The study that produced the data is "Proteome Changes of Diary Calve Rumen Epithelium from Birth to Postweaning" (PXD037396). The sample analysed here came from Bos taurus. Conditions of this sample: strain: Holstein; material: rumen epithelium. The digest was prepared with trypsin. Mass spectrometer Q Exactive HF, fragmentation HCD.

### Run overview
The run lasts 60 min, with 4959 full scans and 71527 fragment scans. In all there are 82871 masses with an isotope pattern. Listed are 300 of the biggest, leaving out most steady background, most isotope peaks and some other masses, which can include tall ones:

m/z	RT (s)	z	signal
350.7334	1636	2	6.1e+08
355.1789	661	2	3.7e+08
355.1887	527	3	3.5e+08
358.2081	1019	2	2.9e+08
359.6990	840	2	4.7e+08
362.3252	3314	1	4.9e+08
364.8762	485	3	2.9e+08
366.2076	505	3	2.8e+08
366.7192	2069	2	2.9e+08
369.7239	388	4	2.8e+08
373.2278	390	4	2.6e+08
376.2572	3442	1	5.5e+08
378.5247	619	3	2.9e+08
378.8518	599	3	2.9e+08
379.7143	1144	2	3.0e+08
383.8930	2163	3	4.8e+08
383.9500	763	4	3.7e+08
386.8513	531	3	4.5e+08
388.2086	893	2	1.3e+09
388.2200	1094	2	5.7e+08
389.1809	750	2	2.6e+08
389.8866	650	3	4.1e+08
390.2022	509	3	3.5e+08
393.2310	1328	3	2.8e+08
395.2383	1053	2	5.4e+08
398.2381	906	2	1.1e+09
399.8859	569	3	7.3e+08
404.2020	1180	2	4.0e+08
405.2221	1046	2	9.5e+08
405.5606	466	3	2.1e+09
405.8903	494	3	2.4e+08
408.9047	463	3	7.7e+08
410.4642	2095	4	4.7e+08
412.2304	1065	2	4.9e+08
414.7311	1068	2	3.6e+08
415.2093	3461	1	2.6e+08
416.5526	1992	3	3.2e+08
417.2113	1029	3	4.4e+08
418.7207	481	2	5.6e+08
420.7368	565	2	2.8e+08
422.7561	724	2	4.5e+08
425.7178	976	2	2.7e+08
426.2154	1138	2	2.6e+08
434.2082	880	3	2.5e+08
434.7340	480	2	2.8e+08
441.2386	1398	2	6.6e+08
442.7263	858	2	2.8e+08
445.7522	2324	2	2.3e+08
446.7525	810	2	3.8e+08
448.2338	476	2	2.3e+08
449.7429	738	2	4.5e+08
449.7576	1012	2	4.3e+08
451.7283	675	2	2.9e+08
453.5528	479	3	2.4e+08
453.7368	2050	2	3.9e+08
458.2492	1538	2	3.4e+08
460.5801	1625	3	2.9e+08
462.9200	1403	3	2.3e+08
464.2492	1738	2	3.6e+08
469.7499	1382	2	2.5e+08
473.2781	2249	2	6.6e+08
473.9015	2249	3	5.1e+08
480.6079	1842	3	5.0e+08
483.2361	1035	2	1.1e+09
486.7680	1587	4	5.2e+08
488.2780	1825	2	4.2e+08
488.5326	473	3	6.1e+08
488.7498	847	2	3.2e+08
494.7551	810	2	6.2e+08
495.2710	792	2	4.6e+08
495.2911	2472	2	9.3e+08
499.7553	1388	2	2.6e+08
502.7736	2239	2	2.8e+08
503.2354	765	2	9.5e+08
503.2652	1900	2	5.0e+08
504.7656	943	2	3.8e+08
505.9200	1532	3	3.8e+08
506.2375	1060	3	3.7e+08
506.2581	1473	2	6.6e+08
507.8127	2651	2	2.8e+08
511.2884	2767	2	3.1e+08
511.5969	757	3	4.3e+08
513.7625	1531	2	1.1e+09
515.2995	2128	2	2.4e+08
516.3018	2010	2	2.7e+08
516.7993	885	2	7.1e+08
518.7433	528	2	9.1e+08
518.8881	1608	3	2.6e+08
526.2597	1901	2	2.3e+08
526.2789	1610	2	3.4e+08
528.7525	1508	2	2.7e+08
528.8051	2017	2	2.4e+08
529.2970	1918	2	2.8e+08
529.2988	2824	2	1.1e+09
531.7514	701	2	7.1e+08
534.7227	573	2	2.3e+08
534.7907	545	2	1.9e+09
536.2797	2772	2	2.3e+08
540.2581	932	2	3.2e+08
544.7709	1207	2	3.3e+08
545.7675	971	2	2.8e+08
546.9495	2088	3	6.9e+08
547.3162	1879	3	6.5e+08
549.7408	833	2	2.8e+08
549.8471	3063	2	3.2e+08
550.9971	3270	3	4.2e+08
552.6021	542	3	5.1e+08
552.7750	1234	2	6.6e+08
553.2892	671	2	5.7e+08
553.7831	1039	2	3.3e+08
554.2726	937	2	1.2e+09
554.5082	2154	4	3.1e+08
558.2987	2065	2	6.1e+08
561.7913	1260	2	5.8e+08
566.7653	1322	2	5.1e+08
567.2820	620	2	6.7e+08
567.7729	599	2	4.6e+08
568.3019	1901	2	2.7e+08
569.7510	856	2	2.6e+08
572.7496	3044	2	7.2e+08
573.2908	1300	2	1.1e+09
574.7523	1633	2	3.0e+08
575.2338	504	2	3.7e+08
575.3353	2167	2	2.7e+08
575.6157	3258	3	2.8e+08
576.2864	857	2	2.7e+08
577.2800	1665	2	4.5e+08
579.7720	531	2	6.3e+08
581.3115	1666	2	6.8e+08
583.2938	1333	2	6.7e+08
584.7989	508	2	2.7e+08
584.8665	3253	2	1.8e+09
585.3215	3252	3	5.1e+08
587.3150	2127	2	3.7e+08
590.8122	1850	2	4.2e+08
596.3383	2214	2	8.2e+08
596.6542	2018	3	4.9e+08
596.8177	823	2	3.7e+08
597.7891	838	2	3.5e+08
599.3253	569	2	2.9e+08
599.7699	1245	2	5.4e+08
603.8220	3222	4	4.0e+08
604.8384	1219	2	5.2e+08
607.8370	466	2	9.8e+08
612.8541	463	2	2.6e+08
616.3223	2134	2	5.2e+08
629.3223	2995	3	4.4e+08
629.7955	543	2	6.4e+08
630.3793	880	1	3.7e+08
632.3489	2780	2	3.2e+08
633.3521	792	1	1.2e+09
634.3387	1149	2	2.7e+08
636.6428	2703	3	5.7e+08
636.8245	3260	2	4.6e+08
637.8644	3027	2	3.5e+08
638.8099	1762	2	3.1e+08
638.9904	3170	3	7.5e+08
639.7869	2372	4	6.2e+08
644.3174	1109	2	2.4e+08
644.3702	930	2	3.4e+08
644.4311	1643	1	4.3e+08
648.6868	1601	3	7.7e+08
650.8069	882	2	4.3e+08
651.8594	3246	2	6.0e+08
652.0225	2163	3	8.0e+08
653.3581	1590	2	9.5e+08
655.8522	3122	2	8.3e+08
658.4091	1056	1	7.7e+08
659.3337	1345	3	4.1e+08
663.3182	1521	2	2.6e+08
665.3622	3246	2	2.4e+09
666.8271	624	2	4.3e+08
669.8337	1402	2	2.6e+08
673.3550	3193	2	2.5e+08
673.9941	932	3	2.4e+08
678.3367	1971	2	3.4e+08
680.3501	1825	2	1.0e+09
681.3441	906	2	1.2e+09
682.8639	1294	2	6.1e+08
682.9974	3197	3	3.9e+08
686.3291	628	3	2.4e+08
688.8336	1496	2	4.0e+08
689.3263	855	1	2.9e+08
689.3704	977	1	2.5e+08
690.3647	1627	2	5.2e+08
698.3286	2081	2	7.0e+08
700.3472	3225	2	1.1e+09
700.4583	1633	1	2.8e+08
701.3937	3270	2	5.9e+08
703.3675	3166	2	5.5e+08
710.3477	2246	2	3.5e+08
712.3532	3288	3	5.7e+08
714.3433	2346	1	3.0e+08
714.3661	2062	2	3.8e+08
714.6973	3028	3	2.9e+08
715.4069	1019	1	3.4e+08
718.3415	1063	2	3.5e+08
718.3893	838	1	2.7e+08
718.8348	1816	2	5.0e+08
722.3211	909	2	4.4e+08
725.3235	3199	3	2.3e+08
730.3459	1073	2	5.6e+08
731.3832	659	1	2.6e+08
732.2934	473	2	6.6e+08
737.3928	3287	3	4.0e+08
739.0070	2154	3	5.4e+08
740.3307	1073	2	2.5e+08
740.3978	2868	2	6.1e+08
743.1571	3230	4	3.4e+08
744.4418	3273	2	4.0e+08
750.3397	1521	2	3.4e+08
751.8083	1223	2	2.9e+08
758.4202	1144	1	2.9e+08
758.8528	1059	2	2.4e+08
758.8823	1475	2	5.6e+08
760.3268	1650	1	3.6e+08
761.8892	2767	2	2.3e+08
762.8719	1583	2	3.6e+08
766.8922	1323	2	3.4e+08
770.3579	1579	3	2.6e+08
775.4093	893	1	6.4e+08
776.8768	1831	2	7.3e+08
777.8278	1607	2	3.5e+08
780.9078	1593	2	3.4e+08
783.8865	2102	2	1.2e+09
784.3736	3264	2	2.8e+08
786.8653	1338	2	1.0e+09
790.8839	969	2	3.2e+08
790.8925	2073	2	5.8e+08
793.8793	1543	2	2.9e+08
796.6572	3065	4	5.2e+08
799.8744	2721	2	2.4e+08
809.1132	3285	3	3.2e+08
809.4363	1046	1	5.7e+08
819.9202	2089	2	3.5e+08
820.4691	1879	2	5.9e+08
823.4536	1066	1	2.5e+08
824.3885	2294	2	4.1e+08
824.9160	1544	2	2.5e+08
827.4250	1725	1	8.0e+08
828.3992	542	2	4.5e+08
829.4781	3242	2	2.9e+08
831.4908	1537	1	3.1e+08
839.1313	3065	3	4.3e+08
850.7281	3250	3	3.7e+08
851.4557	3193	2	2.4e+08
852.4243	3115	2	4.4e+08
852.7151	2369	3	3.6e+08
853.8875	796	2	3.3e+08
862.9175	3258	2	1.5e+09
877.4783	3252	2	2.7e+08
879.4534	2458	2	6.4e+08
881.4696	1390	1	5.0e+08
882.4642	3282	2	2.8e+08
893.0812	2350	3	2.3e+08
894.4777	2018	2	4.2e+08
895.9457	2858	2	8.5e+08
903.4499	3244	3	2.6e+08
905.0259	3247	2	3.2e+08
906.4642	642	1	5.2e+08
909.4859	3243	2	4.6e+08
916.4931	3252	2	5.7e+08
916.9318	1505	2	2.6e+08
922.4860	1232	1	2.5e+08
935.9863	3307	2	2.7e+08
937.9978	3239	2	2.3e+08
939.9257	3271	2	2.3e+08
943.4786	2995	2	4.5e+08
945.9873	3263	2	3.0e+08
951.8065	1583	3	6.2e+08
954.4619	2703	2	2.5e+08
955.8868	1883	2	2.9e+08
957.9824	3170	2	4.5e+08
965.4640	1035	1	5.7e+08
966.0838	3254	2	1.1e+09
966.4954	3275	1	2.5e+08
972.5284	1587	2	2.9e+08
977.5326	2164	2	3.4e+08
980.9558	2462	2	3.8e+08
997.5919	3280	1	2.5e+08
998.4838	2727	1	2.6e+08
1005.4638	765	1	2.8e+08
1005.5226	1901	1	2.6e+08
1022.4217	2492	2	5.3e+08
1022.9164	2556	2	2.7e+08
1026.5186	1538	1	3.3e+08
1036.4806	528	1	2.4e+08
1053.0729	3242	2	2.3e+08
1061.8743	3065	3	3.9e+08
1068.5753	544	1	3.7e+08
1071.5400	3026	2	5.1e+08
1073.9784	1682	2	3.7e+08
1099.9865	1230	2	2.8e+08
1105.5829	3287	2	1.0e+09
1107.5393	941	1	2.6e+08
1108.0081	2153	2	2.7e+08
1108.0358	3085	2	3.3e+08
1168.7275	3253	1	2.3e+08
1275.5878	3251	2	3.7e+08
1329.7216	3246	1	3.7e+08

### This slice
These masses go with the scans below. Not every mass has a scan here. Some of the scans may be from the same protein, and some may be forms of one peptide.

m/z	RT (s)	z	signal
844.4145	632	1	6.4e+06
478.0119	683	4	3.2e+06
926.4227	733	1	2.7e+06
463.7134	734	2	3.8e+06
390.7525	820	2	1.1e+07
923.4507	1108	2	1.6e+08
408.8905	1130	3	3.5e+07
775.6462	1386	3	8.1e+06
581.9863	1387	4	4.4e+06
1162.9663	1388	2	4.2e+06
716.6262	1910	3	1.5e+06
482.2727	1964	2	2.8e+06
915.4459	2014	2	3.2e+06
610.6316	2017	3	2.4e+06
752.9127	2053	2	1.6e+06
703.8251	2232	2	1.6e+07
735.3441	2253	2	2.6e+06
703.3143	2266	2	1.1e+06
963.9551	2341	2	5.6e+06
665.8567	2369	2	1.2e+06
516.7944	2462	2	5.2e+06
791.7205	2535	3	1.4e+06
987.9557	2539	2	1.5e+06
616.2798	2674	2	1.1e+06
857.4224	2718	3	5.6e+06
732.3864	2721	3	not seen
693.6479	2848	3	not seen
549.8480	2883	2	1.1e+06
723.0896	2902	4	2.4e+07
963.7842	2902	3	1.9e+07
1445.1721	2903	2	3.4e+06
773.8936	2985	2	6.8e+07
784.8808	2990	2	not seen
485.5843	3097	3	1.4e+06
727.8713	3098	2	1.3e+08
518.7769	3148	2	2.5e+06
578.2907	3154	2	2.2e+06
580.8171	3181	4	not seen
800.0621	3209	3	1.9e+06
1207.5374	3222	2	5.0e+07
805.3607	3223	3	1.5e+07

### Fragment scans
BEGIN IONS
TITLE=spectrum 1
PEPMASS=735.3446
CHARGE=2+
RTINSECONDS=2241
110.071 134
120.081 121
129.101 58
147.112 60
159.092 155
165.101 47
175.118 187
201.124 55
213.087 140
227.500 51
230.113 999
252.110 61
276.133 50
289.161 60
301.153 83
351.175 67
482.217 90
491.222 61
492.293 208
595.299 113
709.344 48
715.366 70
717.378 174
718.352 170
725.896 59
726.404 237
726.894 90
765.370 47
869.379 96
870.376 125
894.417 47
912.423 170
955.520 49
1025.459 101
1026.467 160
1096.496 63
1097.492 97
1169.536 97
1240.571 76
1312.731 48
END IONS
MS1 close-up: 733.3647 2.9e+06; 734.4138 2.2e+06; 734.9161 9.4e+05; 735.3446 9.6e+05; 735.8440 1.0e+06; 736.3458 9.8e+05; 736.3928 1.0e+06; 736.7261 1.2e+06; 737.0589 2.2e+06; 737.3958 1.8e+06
Suggested sequence: HNVMISTEWAAPN
Probability correct: 99%
Competing matches: nothing close
From: Methanethiol oxidase (SELENBP1, Q2KJ32)
Assigned peaks:
m/z 110.071: imm. H
m/z 159.092: imm. W
m/z 201.124: internal-IS
m/z 213.087: y2-NH3
m/z 230.113: y2
m/z 252.110: b2
m/z 301.153: y3
m/z 351.175: b3
m/z 482.217: b4
m/z 595.299: b5
m/z 765.370: b7-H2O
m/z 894.417: b8-H2O
m/z 912.423: b8
m/z 1169.536: b10
m/z 1240.571: b11

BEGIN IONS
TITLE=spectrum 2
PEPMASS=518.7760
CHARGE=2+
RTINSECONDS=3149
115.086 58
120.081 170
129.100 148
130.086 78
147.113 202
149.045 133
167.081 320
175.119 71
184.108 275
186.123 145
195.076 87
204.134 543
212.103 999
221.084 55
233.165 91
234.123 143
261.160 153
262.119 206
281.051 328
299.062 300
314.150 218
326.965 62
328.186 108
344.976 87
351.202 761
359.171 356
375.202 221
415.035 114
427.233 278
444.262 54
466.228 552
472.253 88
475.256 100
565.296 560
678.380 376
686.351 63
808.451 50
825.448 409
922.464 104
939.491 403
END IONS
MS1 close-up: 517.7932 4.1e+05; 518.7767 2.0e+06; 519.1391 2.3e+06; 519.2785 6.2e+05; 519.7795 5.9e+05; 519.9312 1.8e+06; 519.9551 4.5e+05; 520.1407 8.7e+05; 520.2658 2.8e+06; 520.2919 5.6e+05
Suggested sequence: PNFLVDFGK
Probability correct: 99%
Competing matches: nothing close
From: Methanethiol oxidase (SELENBP1, Q2KJ32)
Assigned peaks:
m/z 120.081: imm. F
m/z 130.086: y1-NH3
m/z 147.113: y1
m/z 184.108: a2
m/z 186.123: y2-H2O
m/z 195.076: b2-NH3
m/z 204.134: y2
m/z 212.103: b2
m/z 233.165: internal-FL-CO
m/z 234.123: internal-NF-CO
m/z 261.160: internal-FL
m/z 262.119: internal-NF
m/z 328.186: internal-LVD
m/z 351.202: y3
m/z 359.171: b3
m/z 375.202: internal-NFL
m/z 444.262: a4
m/z 466.228: y4
m/z 472.253: b4
m/z 475.256: internal-FLVD
m/z 565.296: y5
m/z 678.380: y6
m/z 686.351: b6
m/z 825.448: y7
m/z 922.464: y8-NH3
m/z 939.491: y8

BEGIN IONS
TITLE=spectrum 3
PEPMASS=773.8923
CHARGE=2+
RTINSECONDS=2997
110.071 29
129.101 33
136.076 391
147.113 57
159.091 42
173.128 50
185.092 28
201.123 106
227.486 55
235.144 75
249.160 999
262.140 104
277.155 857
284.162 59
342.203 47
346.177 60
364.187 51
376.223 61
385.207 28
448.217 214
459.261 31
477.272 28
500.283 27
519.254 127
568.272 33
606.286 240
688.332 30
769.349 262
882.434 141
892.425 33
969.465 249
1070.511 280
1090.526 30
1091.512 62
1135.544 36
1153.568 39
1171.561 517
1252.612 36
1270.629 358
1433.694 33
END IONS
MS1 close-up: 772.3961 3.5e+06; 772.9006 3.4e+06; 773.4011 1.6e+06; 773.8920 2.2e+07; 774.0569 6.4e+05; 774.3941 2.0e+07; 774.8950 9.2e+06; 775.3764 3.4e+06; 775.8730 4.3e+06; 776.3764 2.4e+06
Suggested sequence: LYVTTSLYSAWDK
Probability correct: 99%
Competing matches: nothing close
From: Methanethiol oxidase (SELENBP1, Q2KJ32)
Assigned peaks:
m/z 129.101: y1-H2O
m/z 136.076: imm. Y
m/z 147.113: y1
m/z 159.091: imm. W
m/z 173.128: internal-VT-CO
m/z 201.123: internal-VT
m/z 249.160: a2
m/z 262.140: y2
m/z 277.155: b2
m/z 346.177: internal-YVT-H2O
m/z 364.187: internal-YVT
m/z 376.223: b3
m/z 448.217: y3
m/z 459.261: b4-H2O
m/z 477.272: b4
m/z 519.254: y4
m/z 606.286: y5
m/z 769.349: y6
m/z 882.434: y7
m/z 969.465: y8
m/z 1070.511: y9
m/z 1171.561: y10
m/z 1252.612: y11-H2O
m/z 1270.629: y11
m/z 1433.694: y12

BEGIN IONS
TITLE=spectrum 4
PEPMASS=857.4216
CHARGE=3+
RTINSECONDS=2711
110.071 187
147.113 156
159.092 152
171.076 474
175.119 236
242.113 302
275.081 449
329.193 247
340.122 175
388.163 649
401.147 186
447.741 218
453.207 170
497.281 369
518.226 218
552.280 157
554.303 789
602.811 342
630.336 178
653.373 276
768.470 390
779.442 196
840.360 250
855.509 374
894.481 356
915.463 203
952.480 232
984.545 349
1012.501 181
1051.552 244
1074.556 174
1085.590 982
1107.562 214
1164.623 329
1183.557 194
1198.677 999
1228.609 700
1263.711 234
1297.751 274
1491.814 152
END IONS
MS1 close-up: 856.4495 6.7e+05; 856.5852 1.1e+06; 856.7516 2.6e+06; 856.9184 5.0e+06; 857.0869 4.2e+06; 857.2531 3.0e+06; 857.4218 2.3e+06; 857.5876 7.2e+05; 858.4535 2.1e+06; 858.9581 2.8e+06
Suggested sequence: unidentified

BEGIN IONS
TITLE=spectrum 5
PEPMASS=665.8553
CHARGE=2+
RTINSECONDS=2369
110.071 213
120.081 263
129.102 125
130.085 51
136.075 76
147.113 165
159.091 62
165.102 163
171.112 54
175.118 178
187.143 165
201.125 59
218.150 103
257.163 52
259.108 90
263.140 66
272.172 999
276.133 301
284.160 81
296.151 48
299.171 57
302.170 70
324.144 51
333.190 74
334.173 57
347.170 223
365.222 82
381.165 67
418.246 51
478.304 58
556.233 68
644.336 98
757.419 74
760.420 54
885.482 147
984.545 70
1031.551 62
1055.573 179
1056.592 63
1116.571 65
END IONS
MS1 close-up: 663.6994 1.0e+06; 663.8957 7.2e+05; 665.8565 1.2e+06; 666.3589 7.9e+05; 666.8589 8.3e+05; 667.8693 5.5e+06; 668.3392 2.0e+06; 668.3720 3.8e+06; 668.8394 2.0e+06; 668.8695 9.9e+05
Suggested sequence: FQAVQISGLDPR
Probability correct: 99%
Competing matches: nothing close
From: Peptide deformylase (PDF, F1N5S7)
Assigned peaks:
m/z 120.081: imm. F
m/z 171.112: internal-AV
m/z 175.118: y1
m/z 201.125: internal-IS
m/z 259.108: b2-NH3
m/z 272.172: y2
m/z 276.133: b2
m/z 299.171: internal-QAV
m/z 347.170: b3
m/z 644.336: y6
m/z 757.419: y7
m/z 885.482: y8
m/z 984.545: y9
m/z 1055.573: y10

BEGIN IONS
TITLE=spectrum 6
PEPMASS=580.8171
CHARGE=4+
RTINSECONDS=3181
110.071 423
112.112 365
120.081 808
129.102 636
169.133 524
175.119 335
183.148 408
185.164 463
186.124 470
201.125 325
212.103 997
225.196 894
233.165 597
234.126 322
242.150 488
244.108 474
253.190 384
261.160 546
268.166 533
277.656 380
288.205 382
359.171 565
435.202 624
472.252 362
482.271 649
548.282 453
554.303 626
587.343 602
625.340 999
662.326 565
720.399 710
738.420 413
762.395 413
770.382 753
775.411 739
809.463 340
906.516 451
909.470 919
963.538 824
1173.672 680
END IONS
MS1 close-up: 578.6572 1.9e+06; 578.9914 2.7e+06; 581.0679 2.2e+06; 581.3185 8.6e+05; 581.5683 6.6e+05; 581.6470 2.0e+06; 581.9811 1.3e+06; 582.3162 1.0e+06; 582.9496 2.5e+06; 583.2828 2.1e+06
Compared with scan 2, this peptide measures about 1283.70 Da heavier. Shared peaks include scan 2's b2, b3 and b4.
Suggested sequence: PNFLVDFGKEPLGPALAHELR
Probability correct: 99%
Competing matches: nothing close
From: Methanethiol oxidase (SELENBP1, Q2KJ32)
Assigned peaks:
m/z 110.071: imm. H
m/z 120.081: imm. F
m/z 175.119: y1
m/z 186.124: internal-GK
m/z 212.103: b2
m/z 233.165: internal-FL-CO
m/z 261.160: internal-FL
m/z 268.166: internal-PLG
m/z 277.656: y4++
m/z 288.205: y2
m/z 359.171: b3
m/z 472.252: b4
m/z 482.271: y9++
m/z 554.303: y4
m/z 587.343: y11++
m/z 625.340: y5
m/z 738.420: y6
m/z 809.463: y7
m/z 906.516: y8
m/z 963.538: y9
m/z 1173.672: y11

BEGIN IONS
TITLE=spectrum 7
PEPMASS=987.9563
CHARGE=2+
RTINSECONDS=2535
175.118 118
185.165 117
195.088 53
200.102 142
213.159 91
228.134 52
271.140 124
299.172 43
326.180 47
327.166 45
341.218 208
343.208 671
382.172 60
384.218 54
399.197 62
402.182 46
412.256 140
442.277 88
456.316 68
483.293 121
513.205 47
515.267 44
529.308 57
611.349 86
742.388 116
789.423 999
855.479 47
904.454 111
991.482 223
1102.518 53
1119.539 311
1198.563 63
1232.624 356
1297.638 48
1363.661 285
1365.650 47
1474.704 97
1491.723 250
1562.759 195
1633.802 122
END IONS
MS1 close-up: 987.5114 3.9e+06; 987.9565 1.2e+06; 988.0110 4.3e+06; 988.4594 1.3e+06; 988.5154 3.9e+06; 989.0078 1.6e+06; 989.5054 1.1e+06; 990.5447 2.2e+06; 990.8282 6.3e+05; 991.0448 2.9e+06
Suggested sequence: FLHNPAADQGFVGC(+57.02)ALGSN
Probability correct: 60%
Competing matches: something unlisted 40%
From: Methanethiol oxidase (SELENBP1, Q2KJ32), if the peptide is right
Assigned peaks:
m/z 1198.563: b11
m/z 1297.638: b12

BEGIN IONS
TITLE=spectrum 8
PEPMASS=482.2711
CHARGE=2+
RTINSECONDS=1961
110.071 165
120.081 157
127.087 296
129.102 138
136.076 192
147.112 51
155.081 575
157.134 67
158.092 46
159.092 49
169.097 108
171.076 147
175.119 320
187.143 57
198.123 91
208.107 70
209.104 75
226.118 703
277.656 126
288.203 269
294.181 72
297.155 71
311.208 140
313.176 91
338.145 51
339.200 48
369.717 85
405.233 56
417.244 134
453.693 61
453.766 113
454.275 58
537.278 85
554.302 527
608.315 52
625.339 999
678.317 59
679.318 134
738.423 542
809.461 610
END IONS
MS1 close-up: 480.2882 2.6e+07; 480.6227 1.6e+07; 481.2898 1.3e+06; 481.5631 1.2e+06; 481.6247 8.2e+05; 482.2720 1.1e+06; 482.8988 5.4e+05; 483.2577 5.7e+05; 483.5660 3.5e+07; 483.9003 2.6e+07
Relative to scan 6, the neutral mass is about 1356.71 Da lighter. The peaks in common include scan 6's y1, y2, y4, y4++, y5, y6 and y7.
Suggested sequence: GPALAHELR
Probability correct: 99%
Competing matches: nothing close
From: Methanethiol oxidase (SELENBP1, Q2KJ32)
Assigned peaks:
m/z 110.071: imm. H
m/z 127.087: a2
m/z 155.081: b2
m/z 158.092: y1-NH3
m/z 169.097: internal-PA
m/z 175.119: y1
m/z 198.123: a3
m/z 208.107: b3-H2O
m/z 209.104: internal-AH
m/z 226.118: b3
m/z 277.656: y4++
m/z 288.203: y2
m/z 311.208: a4
m/z 313.176: y5++
m/z 338.145: internal-AHE
m/z 339.200: b4
m/z 369.717: y6++
m/z 405.233: y7++
m/z 417.244: y3
m/z 453.766: y8++
m/z 537.278: y4-NH3
m/z 554.302: y4
m/z 608.315: y5-NH3
m/z 625.339: y5
m/z 738.423: y6
m/z 809.461: y7

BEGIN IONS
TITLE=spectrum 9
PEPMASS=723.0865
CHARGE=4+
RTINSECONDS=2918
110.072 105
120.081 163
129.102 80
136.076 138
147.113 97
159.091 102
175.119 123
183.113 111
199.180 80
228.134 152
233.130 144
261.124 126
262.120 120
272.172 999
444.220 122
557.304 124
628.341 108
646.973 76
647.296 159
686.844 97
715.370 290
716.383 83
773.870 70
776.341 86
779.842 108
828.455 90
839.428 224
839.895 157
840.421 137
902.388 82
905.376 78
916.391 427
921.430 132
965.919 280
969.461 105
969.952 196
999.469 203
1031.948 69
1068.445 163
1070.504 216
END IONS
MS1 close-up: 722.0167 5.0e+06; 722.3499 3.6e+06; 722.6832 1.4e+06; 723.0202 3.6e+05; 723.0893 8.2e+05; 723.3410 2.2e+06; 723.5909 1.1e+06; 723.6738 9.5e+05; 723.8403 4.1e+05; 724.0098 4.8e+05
Suggested sequence: C(+57.02)DLSYLHTSHC(+57.02)LASGEVMISALGDPR
Probability correct: 90%
Competing matches: nothing close
From: Methanethiol oxidase (SELENBP1, Q2KJ32)
Assigned peaks:
m/z 110.072: imm. H
m/z 136.076: imm. Y
m/z 175.119: y1
m/z 272.172: y2
m/z 444.220: y4
m/z 557.304: y5
m/z 628.341: y6
m/z 715.370: y7
m/z 779.842: b13++
m/z 828.455: y8
m/z 916.391: b16++
m/z 965.919: b17++

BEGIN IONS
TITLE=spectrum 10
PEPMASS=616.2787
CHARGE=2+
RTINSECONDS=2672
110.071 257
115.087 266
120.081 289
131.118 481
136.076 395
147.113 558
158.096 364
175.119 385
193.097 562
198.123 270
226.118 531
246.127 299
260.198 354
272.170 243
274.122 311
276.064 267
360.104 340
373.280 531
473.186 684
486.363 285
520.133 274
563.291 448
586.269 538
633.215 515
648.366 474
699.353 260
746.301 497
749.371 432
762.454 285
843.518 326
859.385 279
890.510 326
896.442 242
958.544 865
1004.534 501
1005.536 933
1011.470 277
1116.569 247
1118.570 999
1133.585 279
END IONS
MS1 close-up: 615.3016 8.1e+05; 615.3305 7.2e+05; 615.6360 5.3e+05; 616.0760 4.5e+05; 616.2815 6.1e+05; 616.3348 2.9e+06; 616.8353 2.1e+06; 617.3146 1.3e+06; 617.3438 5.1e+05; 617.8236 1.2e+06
Suggested sequence: GYDFWYQPR
Probability correct: 99%
Competing matches: nothing close
From: Methanethiol oxidase (SELENBP1, Q2KJ32)
Assigned peaks:
m/z 120.081: imm. F
m/z 136.076: imm. Y
m/z 175.119: y1
m/z 193.097: a2
m/z 272.170: y2
m/z 563.291: y4
m/z 749.371: y5
m/z 896.442: y6
m/z 1011.470: y7

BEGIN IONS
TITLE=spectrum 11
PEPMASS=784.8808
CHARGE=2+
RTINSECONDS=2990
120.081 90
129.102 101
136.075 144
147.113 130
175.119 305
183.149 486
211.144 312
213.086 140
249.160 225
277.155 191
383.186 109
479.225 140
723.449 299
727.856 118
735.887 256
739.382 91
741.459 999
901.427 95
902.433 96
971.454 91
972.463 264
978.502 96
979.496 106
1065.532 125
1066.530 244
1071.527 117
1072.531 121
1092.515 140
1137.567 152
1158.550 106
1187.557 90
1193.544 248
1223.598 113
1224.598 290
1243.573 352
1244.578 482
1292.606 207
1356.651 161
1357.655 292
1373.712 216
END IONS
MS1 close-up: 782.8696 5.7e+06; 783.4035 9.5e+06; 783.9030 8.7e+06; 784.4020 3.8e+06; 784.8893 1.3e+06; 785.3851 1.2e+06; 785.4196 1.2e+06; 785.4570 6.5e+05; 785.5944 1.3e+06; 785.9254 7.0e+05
Suggested sequence: LYVTTSLYSAWDK with a sodium ion in place of a proton (+21.982 Da) (unlocalised)
Probability correct: 40%
Competing matches: something unlisted 60%
From: Methanethiol oxidase (SELENBP1, Q2KJ32), if the peptide is right
Assigned peaks:
m/z 129.102: y1-H2O
m/z 136.075: imm. Y
m/z 147.113: y1
m/z 249.160: a2
m/z 277.155: b2
m/z 1193.544: y10
m/z 1292.606: y11

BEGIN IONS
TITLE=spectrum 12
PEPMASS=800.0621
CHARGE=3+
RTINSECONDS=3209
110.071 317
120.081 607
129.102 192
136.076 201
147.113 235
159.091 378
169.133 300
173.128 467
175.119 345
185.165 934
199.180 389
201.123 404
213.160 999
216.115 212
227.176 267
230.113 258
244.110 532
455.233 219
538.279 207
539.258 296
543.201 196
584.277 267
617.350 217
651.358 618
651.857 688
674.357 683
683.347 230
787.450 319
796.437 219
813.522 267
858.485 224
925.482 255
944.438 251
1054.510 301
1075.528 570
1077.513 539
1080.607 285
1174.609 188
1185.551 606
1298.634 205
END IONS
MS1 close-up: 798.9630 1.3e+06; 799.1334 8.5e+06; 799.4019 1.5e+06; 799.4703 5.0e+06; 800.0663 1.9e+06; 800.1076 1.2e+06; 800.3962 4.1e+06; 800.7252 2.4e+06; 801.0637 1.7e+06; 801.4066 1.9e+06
Suggested sequence: (+26.02)-FLHNPAADQGFVGC(+57.02)ALGSNIQR
Probability correct: 30%
Competing matches: something unlisted 70%
From: Methanethiol oxidase (SELENBP1, Q2KJ32), if the peptide is right
Assigned peaks:
m/z 110.071: imm. H
m/z 120.081: imm. F
m/z 175.119: y1
m/z 538.279: b4
m/z 539.258: b10++
m/z 674.357: y6
m/z 787.450: y7
m/z 858.485: y8
m/z 1075.528: y10
m/z 1077.513: b10
m/z 1174.609: y11

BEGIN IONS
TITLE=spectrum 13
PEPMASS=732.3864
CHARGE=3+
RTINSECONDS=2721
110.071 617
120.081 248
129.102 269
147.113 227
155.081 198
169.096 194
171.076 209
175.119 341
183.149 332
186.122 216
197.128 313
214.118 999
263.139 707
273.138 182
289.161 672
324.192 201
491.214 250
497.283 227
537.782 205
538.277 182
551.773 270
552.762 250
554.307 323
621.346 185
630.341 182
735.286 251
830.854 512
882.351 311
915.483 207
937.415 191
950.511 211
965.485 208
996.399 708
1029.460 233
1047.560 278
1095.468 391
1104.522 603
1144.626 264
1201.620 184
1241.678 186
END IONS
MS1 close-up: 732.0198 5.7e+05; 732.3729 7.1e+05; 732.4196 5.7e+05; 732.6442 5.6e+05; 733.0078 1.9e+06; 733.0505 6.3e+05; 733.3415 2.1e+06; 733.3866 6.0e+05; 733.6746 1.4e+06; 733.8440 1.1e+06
Suggested sequence: SGLNFSGPPPPPPPPPHFLSR
Probability correct: 90%
Competing matches: nothing close
From: Survival motor neuron protein (SMN1, O18870)
Assigned peaks:
m/z 110.071: imm. H
m/z 120.081: imm. F
m/z 175.119: y1
m/z 621.346: y11++
m/z 950.511: y8
m/z 1047.560: y9
m/z 1144.626: y10
m/z 1241.678: y11

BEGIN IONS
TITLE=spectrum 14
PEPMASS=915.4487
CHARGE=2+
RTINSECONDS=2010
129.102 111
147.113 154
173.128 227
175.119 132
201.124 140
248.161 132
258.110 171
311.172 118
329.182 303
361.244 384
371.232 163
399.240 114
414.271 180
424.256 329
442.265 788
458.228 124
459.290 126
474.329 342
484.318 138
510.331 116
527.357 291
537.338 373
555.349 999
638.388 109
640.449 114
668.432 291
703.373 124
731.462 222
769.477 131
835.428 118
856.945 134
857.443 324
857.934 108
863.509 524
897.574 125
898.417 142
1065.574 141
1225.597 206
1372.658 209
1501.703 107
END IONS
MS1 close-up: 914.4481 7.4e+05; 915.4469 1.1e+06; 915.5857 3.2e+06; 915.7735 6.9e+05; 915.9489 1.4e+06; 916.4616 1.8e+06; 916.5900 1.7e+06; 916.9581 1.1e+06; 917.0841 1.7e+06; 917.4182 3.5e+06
Suggested sequence: SLQEFC(+57.02)SDPHAVAGALK
Probability correct: 99%
Competing matches: nothing close
From: SH3 domain binding protein 1 (SH3BP1, E1BH11)
Assigned peaks:
m/z 129.102: y1-H2O
m/z 147.113: y1
m/z 173.128: a2
m/z 201.124: b2
m/z 311.172: b3-H2O
m/z 329.182: b3
m/z 371.232: y4-NH3
m/z 442.265: y5-NH3
m/z 458.228: b4
m/z 459.290: y5
m/z 863.509: y9
m/z 1065.574: y11
m/z 1225.597: y12
m/z 1372.658: y13
m/z 1501.703: y14

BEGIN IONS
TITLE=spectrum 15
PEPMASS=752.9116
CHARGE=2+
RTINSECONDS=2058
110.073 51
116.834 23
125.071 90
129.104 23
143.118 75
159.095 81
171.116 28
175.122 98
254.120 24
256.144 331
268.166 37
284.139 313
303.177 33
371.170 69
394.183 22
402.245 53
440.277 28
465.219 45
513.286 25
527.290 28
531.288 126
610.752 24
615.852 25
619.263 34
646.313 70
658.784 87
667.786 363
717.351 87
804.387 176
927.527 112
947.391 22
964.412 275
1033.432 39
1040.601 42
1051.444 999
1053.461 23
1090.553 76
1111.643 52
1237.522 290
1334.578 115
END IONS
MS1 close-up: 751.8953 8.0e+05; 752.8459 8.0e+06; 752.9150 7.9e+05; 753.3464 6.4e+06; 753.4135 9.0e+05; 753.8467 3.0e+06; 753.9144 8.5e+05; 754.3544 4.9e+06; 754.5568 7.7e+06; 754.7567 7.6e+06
Suggested sequence: NAAHALPATLGALER
Probability correct: 90%
Competing matches: nothing close
From: Procollagen galactosyltransferase 1 (COLGALT1, A5PK45)
Assigned peaks:
m/z 110.073: imm. H
m/z 175.122: y1
m/z 394.183: b4
m/z 465.219: b5
m/z 527.290: y5-H2O
m/z 615.852: y12-H2O++
m/z 927.527: y9
m/z 1040.601: y10
m/z 1111.643: y11
Probably mixed in: GLPWSC(+57.02)SADEVQR/2 at m/z 752.85, with b3 268.166, y2 303.177, y3 402.245, y4 531.288, y5 646.313, y6 717.351, y7 804.387, y8 964.412, y9 1051.444, y10 1237.522, y11 1334.578

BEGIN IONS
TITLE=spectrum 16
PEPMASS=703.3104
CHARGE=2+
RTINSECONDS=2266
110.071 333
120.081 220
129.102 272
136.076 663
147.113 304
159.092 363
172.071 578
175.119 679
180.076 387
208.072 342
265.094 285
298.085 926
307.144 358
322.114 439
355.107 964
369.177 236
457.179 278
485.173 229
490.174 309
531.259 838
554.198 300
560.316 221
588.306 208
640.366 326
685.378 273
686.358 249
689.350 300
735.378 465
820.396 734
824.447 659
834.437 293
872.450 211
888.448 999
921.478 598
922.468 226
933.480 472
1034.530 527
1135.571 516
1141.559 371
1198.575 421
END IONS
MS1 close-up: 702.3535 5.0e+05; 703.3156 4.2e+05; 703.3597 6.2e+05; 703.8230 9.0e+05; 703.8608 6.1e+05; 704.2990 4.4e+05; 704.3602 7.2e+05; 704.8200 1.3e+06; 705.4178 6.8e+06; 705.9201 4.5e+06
Suggested sequence: C(+39.99)GPGYPSPLEAM(+15.99)K
Probability correct: 25%
Competing matches: C(+39.99)GPGYPSP(+15.99)LEAMK 5%; something unlisted 70%
The site of the modification is ambiguous.
From: Methanethiol oxidase (SELENBP1, Q2KJ32), if the peptide is right
Assigned peaks, taking the likeliest candidate:
m/z 129.102: y1-H2O
m/z 136.076: imm. Y
m/z 147.113: y1
m/z 298.085: b3
m/z 355.107: b4
m/z 640.366: y6-CH4SO
m/z 686.358: y6-H2O
m/z 824.447: y8-CH4SO
m/z 888.448: y8

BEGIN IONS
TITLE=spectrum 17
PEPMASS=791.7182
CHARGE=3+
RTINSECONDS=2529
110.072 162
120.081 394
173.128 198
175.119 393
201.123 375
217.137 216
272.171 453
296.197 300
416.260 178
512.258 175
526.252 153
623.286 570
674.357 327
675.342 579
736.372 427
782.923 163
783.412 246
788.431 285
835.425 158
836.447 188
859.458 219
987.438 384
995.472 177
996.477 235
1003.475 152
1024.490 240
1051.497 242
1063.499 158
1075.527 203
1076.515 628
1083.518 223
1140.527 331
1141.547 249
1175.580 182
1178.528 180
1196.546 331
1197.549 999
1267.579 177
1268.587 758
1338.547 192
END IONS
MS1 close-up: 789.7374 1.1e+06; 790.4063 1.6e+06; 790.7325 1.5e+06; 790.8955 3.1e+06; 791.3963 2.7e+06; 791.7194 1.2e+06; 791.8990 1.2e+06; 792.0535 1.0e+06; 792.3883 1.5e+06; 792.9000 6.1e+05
Suggested sequence: FLHNPAADQGFVGC(+57.02)ALGSN(+0.98)IQR
Probability correct: 85%
Competing matches: something unlisted 15%
From: Methanethiol oxidase (SELENBP1, Q2KJ32)
Assigned peaks:
m/z 110.072: imm. H
m/z 120.081: imm. F
m/z 175.119: y1
m/z 416.260: y3
m/z 512.258: b4
m/z 526.252: b10++
m/z 675.342: y6
m/z 788.431: y7
m/z 859.458: y8
m/z 1051.497: b10
m/z 1076.515: y10
m/z 1175.580: y11

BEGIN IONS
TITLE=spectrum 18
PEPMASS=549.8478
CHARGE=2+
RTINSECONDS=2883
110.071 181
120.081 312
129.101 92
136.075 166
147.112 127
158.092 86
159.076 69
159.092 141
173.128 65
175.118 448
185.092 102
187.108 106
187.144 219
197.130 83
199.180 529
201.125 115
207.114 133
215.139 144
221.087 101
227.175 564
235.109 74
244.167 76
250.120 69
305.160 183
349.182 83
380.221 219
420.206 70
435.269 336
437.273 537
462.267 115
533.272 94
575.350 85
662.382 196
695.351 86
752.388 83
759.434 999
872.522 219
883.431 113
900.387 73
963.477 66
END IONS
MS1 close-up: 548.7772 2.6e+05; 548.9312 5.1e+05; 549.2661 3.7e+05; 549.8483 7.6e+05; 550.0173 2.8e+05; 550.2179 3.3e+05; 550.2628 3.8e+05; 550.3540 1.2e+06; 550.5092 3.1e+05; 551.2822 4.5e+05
Suggested sequence: LLLPSLISSR
Probability correct: 99%
Competing matches: nothing close
From: Methanethiol oxidase (SELENBP1, Q2KJ32)
Assigned peaks:
m/z 158.092: y1-NH3
m/z 173.128: internal-SL-CO
m/z 175.118: y1
m/z 185.092: internal-PS
m/z 199.180: a2
m/z 201.125: internal-SL
m/z 227.175: b2
m/z 349.182: y3
m/z 380.221: y7++
m/z 462.267: y4
m/z 575.350: y5
m/z 662.382: y6
m/z 759.434: y7
m/z 872.522: y8

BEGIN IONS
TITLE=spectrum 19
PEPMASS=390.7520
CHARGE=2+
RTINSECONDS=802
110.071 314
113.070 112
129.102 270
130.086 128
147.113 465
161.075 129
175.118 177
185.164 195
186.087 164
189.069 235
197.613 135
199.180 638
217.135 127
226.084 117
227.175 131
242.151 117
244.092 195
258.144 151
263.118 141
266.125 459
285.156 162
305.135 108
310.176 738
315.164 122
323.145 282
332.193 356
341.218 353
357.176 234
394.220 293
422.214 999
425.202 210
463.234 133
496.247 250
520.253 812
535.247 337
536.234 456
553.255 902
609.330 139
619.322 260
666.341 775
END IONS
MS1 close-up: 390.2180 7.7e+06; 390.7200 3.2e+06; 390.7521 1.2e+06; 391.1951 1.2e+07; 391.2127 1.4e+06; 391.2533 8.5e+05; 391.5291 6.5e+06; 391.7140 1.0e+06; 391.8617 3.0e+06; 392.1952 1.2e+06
Suggested sequence: VIQVPPK
Probability correct: 75%
Competing matches: something unlisted 25%
From: Methanethiol oxidase (SELENBP1, Q2KJ32), if the peptide is right
Assigned peaks:
m/z 129.102: y1-H2O
m/z 130.086: y1-NH3
m/z 147.113: y1
m/z 185.164: a2
m/z 341.218: b3

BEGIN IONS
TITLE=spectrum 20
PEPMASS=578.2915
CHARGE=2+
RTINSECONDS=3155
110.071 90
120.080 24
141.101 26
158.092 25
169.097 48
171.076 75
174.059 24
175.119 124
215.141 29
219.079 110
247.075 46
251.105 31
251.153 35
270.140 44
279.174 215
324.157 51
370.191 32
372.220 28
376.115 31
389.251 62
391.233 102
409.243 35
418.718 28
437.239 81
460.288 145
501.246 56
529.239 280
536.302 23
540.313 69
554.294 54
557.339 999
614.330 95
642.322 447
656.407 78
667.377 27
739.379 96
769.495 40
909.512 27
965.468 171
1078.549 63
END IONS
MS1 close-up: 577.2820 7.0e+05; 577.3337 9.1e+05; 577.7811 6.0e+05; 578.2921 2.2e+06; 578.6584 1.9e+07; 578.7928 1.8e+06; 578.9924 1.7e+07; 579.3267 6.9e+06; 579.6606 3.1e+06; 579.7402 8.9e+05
Suggested sequence: DMELIYPFK
Probability correct: 90%
Competing matches: nothing close
From: Epoxide hydrolase 1 (EPHX1, A0A3Q1M9R4)
Assigned peaks:
m/z 120.080: imm. F
m/z 219.079: a2
m/z 247.075: b2
m/z 376.115: b3
m/z 391.233: y3
m/z 554.294: y4
m/z 667.377: y5
m/z 909.512: y7
Probably mixed in: DYLHLPPEIVPATLR/3 at m/z 578.66, with y1 175.119, y3 389.251, y4 460.288, b4 529.239, y5 557.339, b5 642.322, y6 656.407, b6 739.379, y7 769.495, b8 965.468, b9 1078.549

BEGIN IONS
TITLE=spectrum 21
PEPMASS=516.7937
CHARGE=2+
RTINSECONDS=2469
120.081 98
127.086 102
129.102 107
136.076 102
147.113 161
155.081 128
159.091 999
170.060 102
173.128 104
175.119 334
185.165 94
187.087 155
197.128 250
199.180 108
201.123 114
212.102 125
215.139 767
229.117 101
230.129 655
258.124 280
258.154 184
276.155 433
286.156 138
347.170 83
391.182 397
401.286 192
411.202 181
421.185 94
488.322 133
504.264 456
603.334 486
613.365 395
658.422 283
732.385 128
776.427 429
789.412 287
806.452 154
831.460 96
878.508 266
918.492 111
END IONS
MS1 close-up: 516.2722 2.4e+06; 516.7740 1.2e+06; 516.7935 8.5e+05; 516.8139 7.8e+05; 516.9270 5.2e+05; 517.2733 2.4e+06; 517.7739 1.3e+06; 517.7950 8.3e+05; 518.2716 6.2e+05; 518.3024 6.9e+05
Suggested sequence: GPGYGILSIR
Probability correct: 98%
Competing matches: nothing close
From: 2-oxoisovalerate dehydrogenase subunit alpha, mitochondrial (BCKDHA, P11178)
Assigned peaks:
m/z 127.086: a2
m/z 136.076: imm. Y
m/z 155.081: b2
m/z 175.119: y1
m/z 212.102: b3
m/z 488.322: y4
m/z 658.422: y6
m/z 878.508: y8
Probably mixed in: ELWVIDEK/2 at m/z 516.27, with y1 147.113, y2 276.155, y3 391.182, y4 504.264, y5 603.334, y6 789.412

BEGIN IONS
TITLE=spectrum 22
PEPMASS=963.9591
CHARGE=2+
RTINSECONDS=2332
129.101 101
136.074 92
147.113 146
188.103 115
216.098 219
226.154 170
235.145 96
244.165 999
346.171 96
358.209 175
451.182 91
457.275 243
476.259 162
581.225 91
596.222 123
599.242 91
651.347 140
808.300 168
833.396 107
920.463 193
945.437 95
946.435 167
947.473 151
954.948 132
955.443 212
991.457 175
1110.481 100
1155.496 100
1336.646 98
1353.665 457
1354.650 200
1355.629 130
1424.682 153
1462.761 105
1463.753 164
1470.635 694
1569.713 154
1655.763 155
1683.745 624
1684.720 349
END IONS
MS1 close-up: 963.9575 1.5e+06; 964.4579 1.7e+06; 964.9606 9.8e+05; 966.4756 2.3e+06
Suggested sequence: NTGTEAPDYLATVDVNPK plus a sodium ion in place of a proton (+21.982 Da), site not determined
Probability correct: 90%
Competing matches: nothing close
From: Methanethiol oxidase (SELENBP1, Q2KJ32)
Assigned peaks:
m/z 129.101: y1-H2O
m/z 136.074: imm. Y
m/z 147.113: y1
m/z 188.103: a2
m/z 216.098: b2
m/z 226.154: y2-H2O
m/z 244.165: y2
m/z 358.209: y3
m/z 457.275: y4
m/z 808.300: b8
m/z 954.948: precursor-H2O++
m/z 955.443: precursor-NH3++
m/z 1155.496: b11
m/z 1336.646: y12-NH3
m/z 1353.665: y12
m/z 1355.629: b13
m/z 1424.682: y13
m/z 1470.635: b14
m/z 1569.713: b15
m/z 1683.745: b16

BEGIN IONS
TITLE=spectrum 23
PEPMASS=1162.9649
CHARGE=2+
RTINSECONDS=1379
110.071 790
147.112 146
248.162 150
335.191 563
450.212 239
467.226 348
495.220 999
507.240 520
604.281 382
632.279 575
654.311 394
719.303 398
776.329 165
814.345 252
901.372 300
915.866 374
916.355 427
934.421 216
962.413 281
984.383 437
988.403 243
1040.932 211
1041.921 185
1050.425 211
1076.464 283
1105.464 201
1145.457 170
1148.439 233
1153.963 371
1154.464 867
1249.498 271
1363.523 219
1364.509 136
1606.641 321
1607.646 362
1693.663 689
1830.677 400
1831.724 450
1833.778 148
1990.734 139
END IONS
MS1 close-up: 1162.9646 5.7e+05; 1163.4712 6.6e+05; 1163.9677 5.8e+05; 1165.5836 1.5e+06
Suggested sequence: DELHHSGWNTC(+57.02)SSC(+57.02)FGDSTK
Probability correct: 99%
Competing matches: nothing close
From: Methanethiol oxidase (SELENBP1, Q2KJ32)
Assigned peaks:
m/z 110.071: imm. H
m/z 147.112: y1
m/z 248.162: y2
m/z 335.191: y3
m/z 450.212: y4
m/z 467.226: a4
m/z 495.220: b4
m/z 507.240: y5
m/z 604.281: a5
m/z 632.279: b5
m/z 654.311: y6
m/z 719.303: b6
m/z 776.329: b7
m/z 814.345: y7
m/z 901.372: y8
m/z 915.866: y16++
m/z 934.421: a8
m/z 962.413: b8
m/z 984.383: y17++
m/z 988.403: y9
m/z 1040.932: y18++
m/z 1076.464: b9
m/z 1105.464: y19++
m/z 1148.439: y10
m/z 1153.963: precursor-H2O++
m/z 1154.464: precursor-NH3++
m/z 1249.498: y11
m/z 1363.523: y12
m/z 1606.641: y14
m/z 1607.646: y14 M+1
m/z 1693.663: y15
m/z 1990.734: b17

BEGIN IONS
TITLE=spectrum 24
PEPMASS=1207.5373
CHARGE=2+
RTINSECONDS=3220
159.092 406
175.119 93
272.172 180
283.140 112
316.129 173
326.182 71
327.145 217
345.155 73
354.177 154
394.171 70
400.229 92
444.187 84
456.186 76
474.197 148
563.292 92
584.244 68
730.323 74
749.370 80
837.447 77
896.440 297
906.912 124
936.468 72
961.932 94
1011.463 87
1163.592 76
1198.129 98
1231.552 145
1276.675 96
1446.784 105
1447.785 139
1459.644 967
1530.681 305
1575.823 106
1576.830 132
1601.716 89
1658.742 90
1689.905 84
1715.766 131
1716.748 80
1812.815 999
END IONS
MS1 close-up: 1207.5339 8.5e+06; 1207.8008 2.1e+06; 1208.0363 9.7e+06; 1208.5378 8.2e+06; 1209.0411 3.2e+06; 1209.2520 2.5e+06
Compared with scan 10, this peptide measures about 1182.52 Da heavier. The peaks in common include scan 10's y1, y2, y4, y5, y6 and y7.
Suggested sequence: GTWEQPGGAAPMGYDFWYQPR
Probability correct: 99%
Competing matches: nothing close
From: Methanethiol oxidase (SELENBP1, Q2KJ32)
Assigned peaks:
m/z 159.092: imm. W
m/z 175.119: y1
m/z 272.172: y2
m/z 283.140: internal-QPG
m/z 316.129: internal-WE
m/z 327.145: b3-H2O
m/z 345.155: b3
m/z 354.177: internal-PGGAA
m/z 400.229: y3
m/z 444.187: internal-WEQ
m/z 456.186: b4-H2O
m/z 474.197: b4
m/z 563.292: y4
m/z 584.244: b5-H2O
m/z 730.323: y11++
m/z 749.370: y5
m/z 896.440: y6
m/z 906.912: y16++
m/z 961.932: y17-H2O++
m/z 1011.463: y7
m/z 1231.552: y9
m/z 1459.644: y11
m/z 1530.681: y12
m/z 1601.716: y13
m/z 1658.742: y14
m/z 1715.766: y15
m/z 1812.815: y16

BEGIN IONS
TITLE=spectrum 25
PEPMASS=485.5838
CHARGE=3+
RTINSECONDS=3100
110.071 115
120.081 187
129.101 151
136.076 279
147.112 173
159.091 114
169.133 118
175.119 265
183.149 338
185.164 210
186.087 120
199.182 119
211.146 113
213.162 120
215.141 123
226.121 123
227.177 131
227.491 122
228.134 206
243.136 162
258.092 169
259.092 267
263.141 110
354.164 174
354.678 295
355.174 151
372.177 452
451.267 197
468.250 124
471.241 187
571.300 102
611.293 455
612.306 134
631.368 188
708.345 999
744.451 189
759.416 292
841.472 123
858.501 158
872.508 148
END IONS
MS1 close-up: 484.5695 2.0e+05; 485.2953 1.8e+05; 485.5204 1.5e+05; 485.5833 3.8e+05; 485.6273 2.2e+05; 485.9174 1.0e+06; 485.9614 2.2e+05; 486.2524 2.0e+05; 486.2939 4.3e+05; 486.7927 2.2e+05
Suggested sequence: EELVYLPC(+57.02)IYR
Probability correct: 99%
Competing matches: nothing close
From: Methanethiol oxidase (SELENBP1, Q2KJ32)
Assigned peaks:
m/z 136.076: imm. Y
m/z 175.119: y1
m/z 258.092: internal-PC(+57.02)
m/z 259.092: b2
m/z 263.141: internal-VY
m/z 354.164: b3-H2O
m/z 354.678: y5++
m/z 372.177: b3
m/z 451.267: y3
m/z 471.241: b4
m/z 611.293: y4
m/z 708.345: y5

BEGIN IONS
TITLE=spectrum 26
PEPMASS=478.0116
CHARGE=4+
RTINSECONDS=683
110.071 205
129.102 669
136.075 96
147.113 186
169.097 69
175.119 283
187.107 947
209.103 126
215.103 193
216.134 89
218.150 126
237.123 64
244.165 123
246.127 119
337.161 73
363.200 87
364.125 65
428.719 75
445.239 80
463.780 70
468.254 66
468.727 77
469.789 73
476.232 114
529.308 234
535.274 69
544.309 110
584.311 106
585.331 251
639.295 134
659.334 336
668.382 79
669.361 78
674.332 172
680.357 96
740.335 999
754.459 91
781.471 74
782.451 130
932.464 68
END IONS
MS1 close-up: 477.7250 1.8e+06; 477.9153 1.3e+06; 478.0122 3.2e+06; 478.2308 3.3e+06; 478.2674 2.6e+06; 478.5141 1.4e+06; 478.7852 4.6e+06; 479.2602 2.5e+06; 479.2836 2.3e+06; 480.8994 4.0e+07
Suggested sequence: HAQVKPDGTYVKPLNNK
Probability correct: 90%
Competing matches: nothing close
From: Peroxisomal acyl-coenzyme A oxidase 1 (ACOX1, Q3SZP5)
Assigned peaks:
m/z 110.071: imm. H
m/z 129.102: y1-H2O
m/z 136.075: imm. Y
m/z 147.113: y1
m/z 209.103: b2
m/z 337.161: b3
m/z 585.331: y5

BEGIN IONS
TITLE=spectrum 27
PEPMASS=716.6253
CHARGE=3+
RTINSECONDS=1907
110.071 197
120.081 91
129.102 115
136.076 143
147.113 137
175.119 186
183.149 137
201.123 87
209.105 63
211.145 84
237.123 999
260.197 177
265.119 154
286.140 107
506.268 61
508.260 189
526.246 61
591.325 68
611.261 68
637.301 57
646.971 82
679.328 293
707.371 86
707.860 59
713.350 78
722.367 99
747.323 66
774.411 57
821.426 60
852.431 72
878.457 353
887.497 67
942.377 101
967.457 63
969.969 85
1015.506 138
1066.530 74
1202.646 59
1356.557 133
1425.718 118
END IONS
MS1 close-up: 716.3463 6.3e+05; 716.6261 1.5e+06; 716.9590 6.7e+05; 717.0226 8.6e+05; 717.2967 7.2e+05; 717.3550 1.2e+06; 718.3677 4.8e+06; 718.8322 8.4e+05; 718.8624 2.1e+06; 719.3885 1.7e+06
Suggested sequence: TYAGMMHSSC(+57.02)QQEMMDIK
Probability correct: 90%
Competing matches: nothing close
From: Acyl-protein thioesterase 1 (LYPLA1, Q3MHR0)
Assigned peaks:
m/z 110.071: imm. H
m/z 129.102: y1-H2O
m/z 136.076: imm. Y
m/z 147.113: y1
m/z 237.123: a2
m/z 260.197: y2
m/z 265.119: b2
m/z 506.268: y4
m/z 637.301: y5
m/z 747.323: y12++
m/z 942.377: y16++
m/z 1356.557: y11
Probably mixed in: LPPEEASPYVVDHGESGPLR/3 at m/z 717.02, with y1 175.119, b2 211.145, y8 852.431, y9 967.457, y10 1066.530, y13 1425.718

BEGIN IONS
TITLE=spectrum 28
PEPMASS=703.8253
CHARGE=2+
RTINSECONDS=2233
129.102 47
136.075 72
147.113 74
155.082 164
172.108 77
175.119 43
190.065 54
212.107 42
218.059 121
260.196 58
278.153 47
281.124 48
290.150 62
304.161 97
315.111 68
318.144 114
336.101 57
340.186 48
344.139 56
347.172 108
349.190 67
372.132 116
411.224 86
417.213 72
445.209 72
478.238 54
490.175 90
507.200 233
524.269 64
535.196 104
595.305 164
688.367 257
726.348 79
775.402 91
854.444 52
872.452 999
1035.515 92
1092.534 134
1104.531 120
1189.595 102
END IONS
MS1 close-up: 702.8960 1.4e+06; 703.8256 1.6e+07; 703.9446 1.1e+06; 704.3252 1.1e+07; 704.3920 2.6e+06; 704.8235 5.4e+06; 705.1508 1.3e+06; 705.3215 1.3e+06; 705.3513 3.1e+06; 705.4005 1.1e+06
Suggested sequence: C(+57.02)GPGYPSPLEAMK
Probability correct: 99%
Competing matches: nothing close
From: Methanethiol oxidase (SELENBP1, Q2KJ32)
Assigned peaks:
m/z 129.102: y1-H2O
m/z 136.075: imm. Y
m/z 147.113: y1
m/z 155.082: internal-GP
m/z 190.065: a2
m/z 218.059: b2
m/z 278.153: y2
m/z 315.111: b3
m/z 318.144: internal-PGY
m/z 340.186: internal-PLE
m/z 344.139: a4
m/z 349.190: y3
m/z 372.132: b4
m/z 411.224: internal-PLEA
m/z 445.209: internal-YPSP
m/z 478.238: y4
m/z 507.200: a5
m/z 524.269: internal-PSPLE
m/z 535.196: b5
m/z 595.305: y11++
m/z 688.367: y6
m/z 775.402: y7
m/z 854.444: y8-H2O
m/z 872.452: y8
m/z 1035.515: y9
m/z 1092.534: y10
m/z 1189.595: y11

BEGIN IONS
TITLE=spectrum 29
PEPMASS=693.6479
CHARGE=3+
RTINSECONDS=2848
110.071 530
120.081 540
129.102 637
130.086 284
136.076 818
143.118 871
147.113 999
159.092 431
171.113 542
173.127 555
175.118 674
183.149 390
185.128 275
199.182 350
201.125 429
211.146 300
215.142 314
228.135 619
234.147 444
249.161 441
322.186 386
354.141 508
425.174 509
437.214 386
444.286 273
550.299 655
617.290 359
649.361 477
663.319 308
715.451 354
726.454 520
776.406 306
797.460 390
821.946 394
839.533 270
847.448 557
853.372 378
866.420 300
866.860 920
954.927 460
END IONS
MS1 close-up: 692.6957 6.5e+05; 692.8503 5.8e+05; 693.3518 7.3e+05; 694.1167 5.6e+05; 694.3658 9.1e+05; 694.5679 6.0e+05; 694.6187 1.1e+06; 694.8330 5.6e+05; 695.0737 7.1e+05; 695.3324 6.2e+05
Suggested sequence: none found

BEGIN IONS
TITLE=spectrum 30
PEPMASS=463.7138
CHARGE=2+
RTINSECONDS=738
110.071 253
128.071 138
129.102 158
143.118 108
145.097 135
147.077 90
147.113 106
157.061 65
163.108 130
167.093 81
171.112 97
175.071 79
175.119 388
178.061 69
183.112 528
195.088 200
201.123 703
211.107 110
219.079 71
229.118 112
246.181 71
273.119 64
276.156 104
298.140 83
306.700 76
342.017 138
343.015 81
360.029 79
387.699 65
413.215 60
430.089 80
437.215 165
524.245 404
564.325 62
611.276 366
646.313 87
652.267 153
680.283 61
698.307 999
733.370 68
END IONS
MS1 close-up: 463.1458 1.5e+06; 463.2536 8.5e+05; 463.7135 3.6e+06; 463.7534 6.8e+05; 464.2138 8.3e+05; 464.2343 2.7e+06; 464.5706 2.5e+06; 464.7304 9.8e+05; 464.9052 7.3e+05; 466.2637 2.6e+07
Suggested sequence: EVSSSFDR
Probability correct: 99%
Competing matches: nothing close
From: Mitochondrial carrier homolog 2 (MTCH2, Q9N285)
Assigned peaks:
m/z 147.077: internal-SS-CO
m/z 157.061: internal-SS-H2O
m/z 175.071: internal-SS
m/z 175.119: y1
m/z 201.123: a2
m/z 211.107: b2-H2O
m/z 229.118: b2
m/z 273.119: y2-NH3
m/z 298.140: b3-H2O
m/z 437.215: y3
m/z 524.245: y4
m/z 611.276: y5
m/z 698.307: y6

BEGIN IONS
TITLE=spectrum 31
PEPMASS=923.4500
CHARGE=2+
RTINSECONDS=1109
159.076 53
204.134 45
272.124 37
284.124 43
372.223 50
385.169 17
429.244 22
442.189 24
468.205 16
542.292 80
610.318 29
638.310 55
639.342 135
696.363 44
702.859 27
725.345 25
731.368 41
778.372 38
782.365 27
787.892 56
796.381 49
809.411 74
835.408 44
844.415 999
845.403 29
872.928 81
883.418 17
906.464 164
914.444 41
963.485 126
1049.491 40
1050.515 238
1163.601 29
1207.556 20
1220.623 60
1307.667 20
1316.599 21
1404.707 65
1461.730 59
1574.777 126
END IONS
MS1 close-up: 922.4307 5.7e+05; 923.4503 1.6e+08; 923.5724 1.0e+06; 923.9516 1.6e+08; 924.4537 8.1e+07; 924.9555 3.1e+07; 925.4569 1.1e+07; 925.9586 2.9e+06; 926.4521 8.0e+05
Suggested sequence: none found

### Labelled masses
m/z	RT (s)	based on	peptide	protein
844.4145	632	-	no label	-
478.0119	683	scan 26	HAQVKPDGTYVKPLNNK	ACOX1
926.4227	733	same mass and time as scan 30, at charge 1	EVSSSFDR	MTCH2
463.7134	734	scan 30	EVSSSFDR	MTCH2
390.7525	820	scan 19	VIQVPPK (uncertain)	SELENBP1, if the peptide is right
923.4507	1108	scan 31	no label	-
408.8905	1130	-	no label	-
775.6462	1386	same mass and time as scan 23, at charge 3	DELHHSGWNTC(+57.02)SSC(+57.02)FGDSTK	SELENBP1
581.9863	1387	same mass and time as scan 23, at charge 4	DELHHSGWNTC(+57.02)SSC(+57.02)FGDSTK	SELENBP1
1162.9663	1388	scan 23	DELHHSGWNTC(+57.02)SSC(+57.02)FGDSTK	SELENBP1
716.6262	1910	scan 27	TYAGMMHSSC(+57.02)QQEMMDIK	LYPLA1
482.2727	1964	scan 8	GPALAHELR	SELENBP1
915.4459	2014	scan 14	SLQEFC(+57.02)SDPHAVAGALK	SH3BP1
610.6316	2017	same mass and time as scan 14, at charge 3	SLQEFC(+57.02)SDPHAVAGALK	SH3BP1
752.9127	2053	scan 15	NAAHALPATLGALER	COLGALT1
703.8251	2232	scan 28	C(+57.02)GPGYPSPLEAMK	SELENBP1
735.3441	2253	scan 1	HNVMISTEWAAPN	SELENBP1
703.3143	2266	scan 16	C(+39.99)GPGYPSPLEAM(+15.99)K (only a guess)	SELENBP1, if the peptide is right
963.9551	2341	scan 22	NTGTEAPDYLATVDVNPK + a sodium ion in place of a proton (+21.982 Da) (site open)	SELENBP1
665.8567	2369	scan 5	FQAVQISGLDPR	PDF
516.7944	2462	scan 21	GPGYGILSIR	BCKDHA
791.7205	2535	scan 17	FLHNPAADQGFVGC(+57.02)ALGSN(+0.98)IQR	SELENBP1
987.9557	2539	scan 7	FLHNPAADQGFVGC(+57.02)ALGSN (uncertain)	SELENBP1, if the peptide is right
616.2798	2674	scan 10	GYDFWYQPR	SELENBP1
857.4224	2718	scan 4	no label	-
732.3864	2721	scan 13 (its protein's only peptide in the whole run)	SGLNFSGPPPPPPPPPHFLSR	SMN1 (rests on one peptide)
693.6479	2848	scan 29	no label	-
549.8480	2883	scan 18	LLLPSLISSR	SELENBP1
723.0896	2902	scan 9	C(+57.02)DLSYLHTSHC(+57.02)LASGEVMISALGDPR	SELENBP1
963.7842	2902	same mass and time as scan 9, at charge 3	C(+57.02)DLSYLHTSHC(+57.02)LASGEVMISALGDPR	SELENBP1
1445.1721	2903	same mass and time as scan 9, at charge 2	C(+57.02)DLSYLHTSHC(+57.02)LASGEVMISALGDPR	SELENBP1
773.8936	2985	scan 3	LYVTTSLYSAWDK	SELENBP1
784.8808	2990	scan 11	LYVTTSLYSAWDK and a sodium ion in place of a proton (+21.982 Da), position not fixed by the fragments (only a guess)	SELENBP1, if the peptide is right
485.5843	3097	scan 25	EELVYLPC(+57.02)IYR	SELENBP1
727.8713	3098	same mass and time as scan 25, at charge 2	EELVYLPC(+57.02)IYR	SELENBP1
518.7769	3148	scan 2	PNFLVDFGK	SELENBP1
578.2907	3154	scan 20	DMELIYPFK	EPHX1
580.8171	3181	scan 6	PNFLVDFGKEPLGPALAHELR	SELENBP1
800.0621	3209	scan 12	(+26.02)-FLHNPAADQGFVGC(+57.02)ALGSNIQR (only a guess)	SELENBP1, if the peptide is right
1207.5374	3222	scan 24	GTWEQPGGAAPMGYDFWYQPR	SELENBP1
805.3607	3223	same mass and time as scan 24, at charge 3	GTWEQPGGAAPMGYDFWYQPR	SELENBP1

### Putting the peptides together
- Scans 1, 2, 3, 6, 8, 9, 10, 17, 18, 22, 23, 24, 25 and 28: 14 peptides of Methanethiol oxidase (SELENBP1, Q2KJ32). These scans cover residues 8-20, 24-52, 70-89, 94-103, 131-156, 175-208, 255-276, 399-411 and 440-460 of its 472 residues. Scans 7, 11, 12, 16 and 19 may belong here too.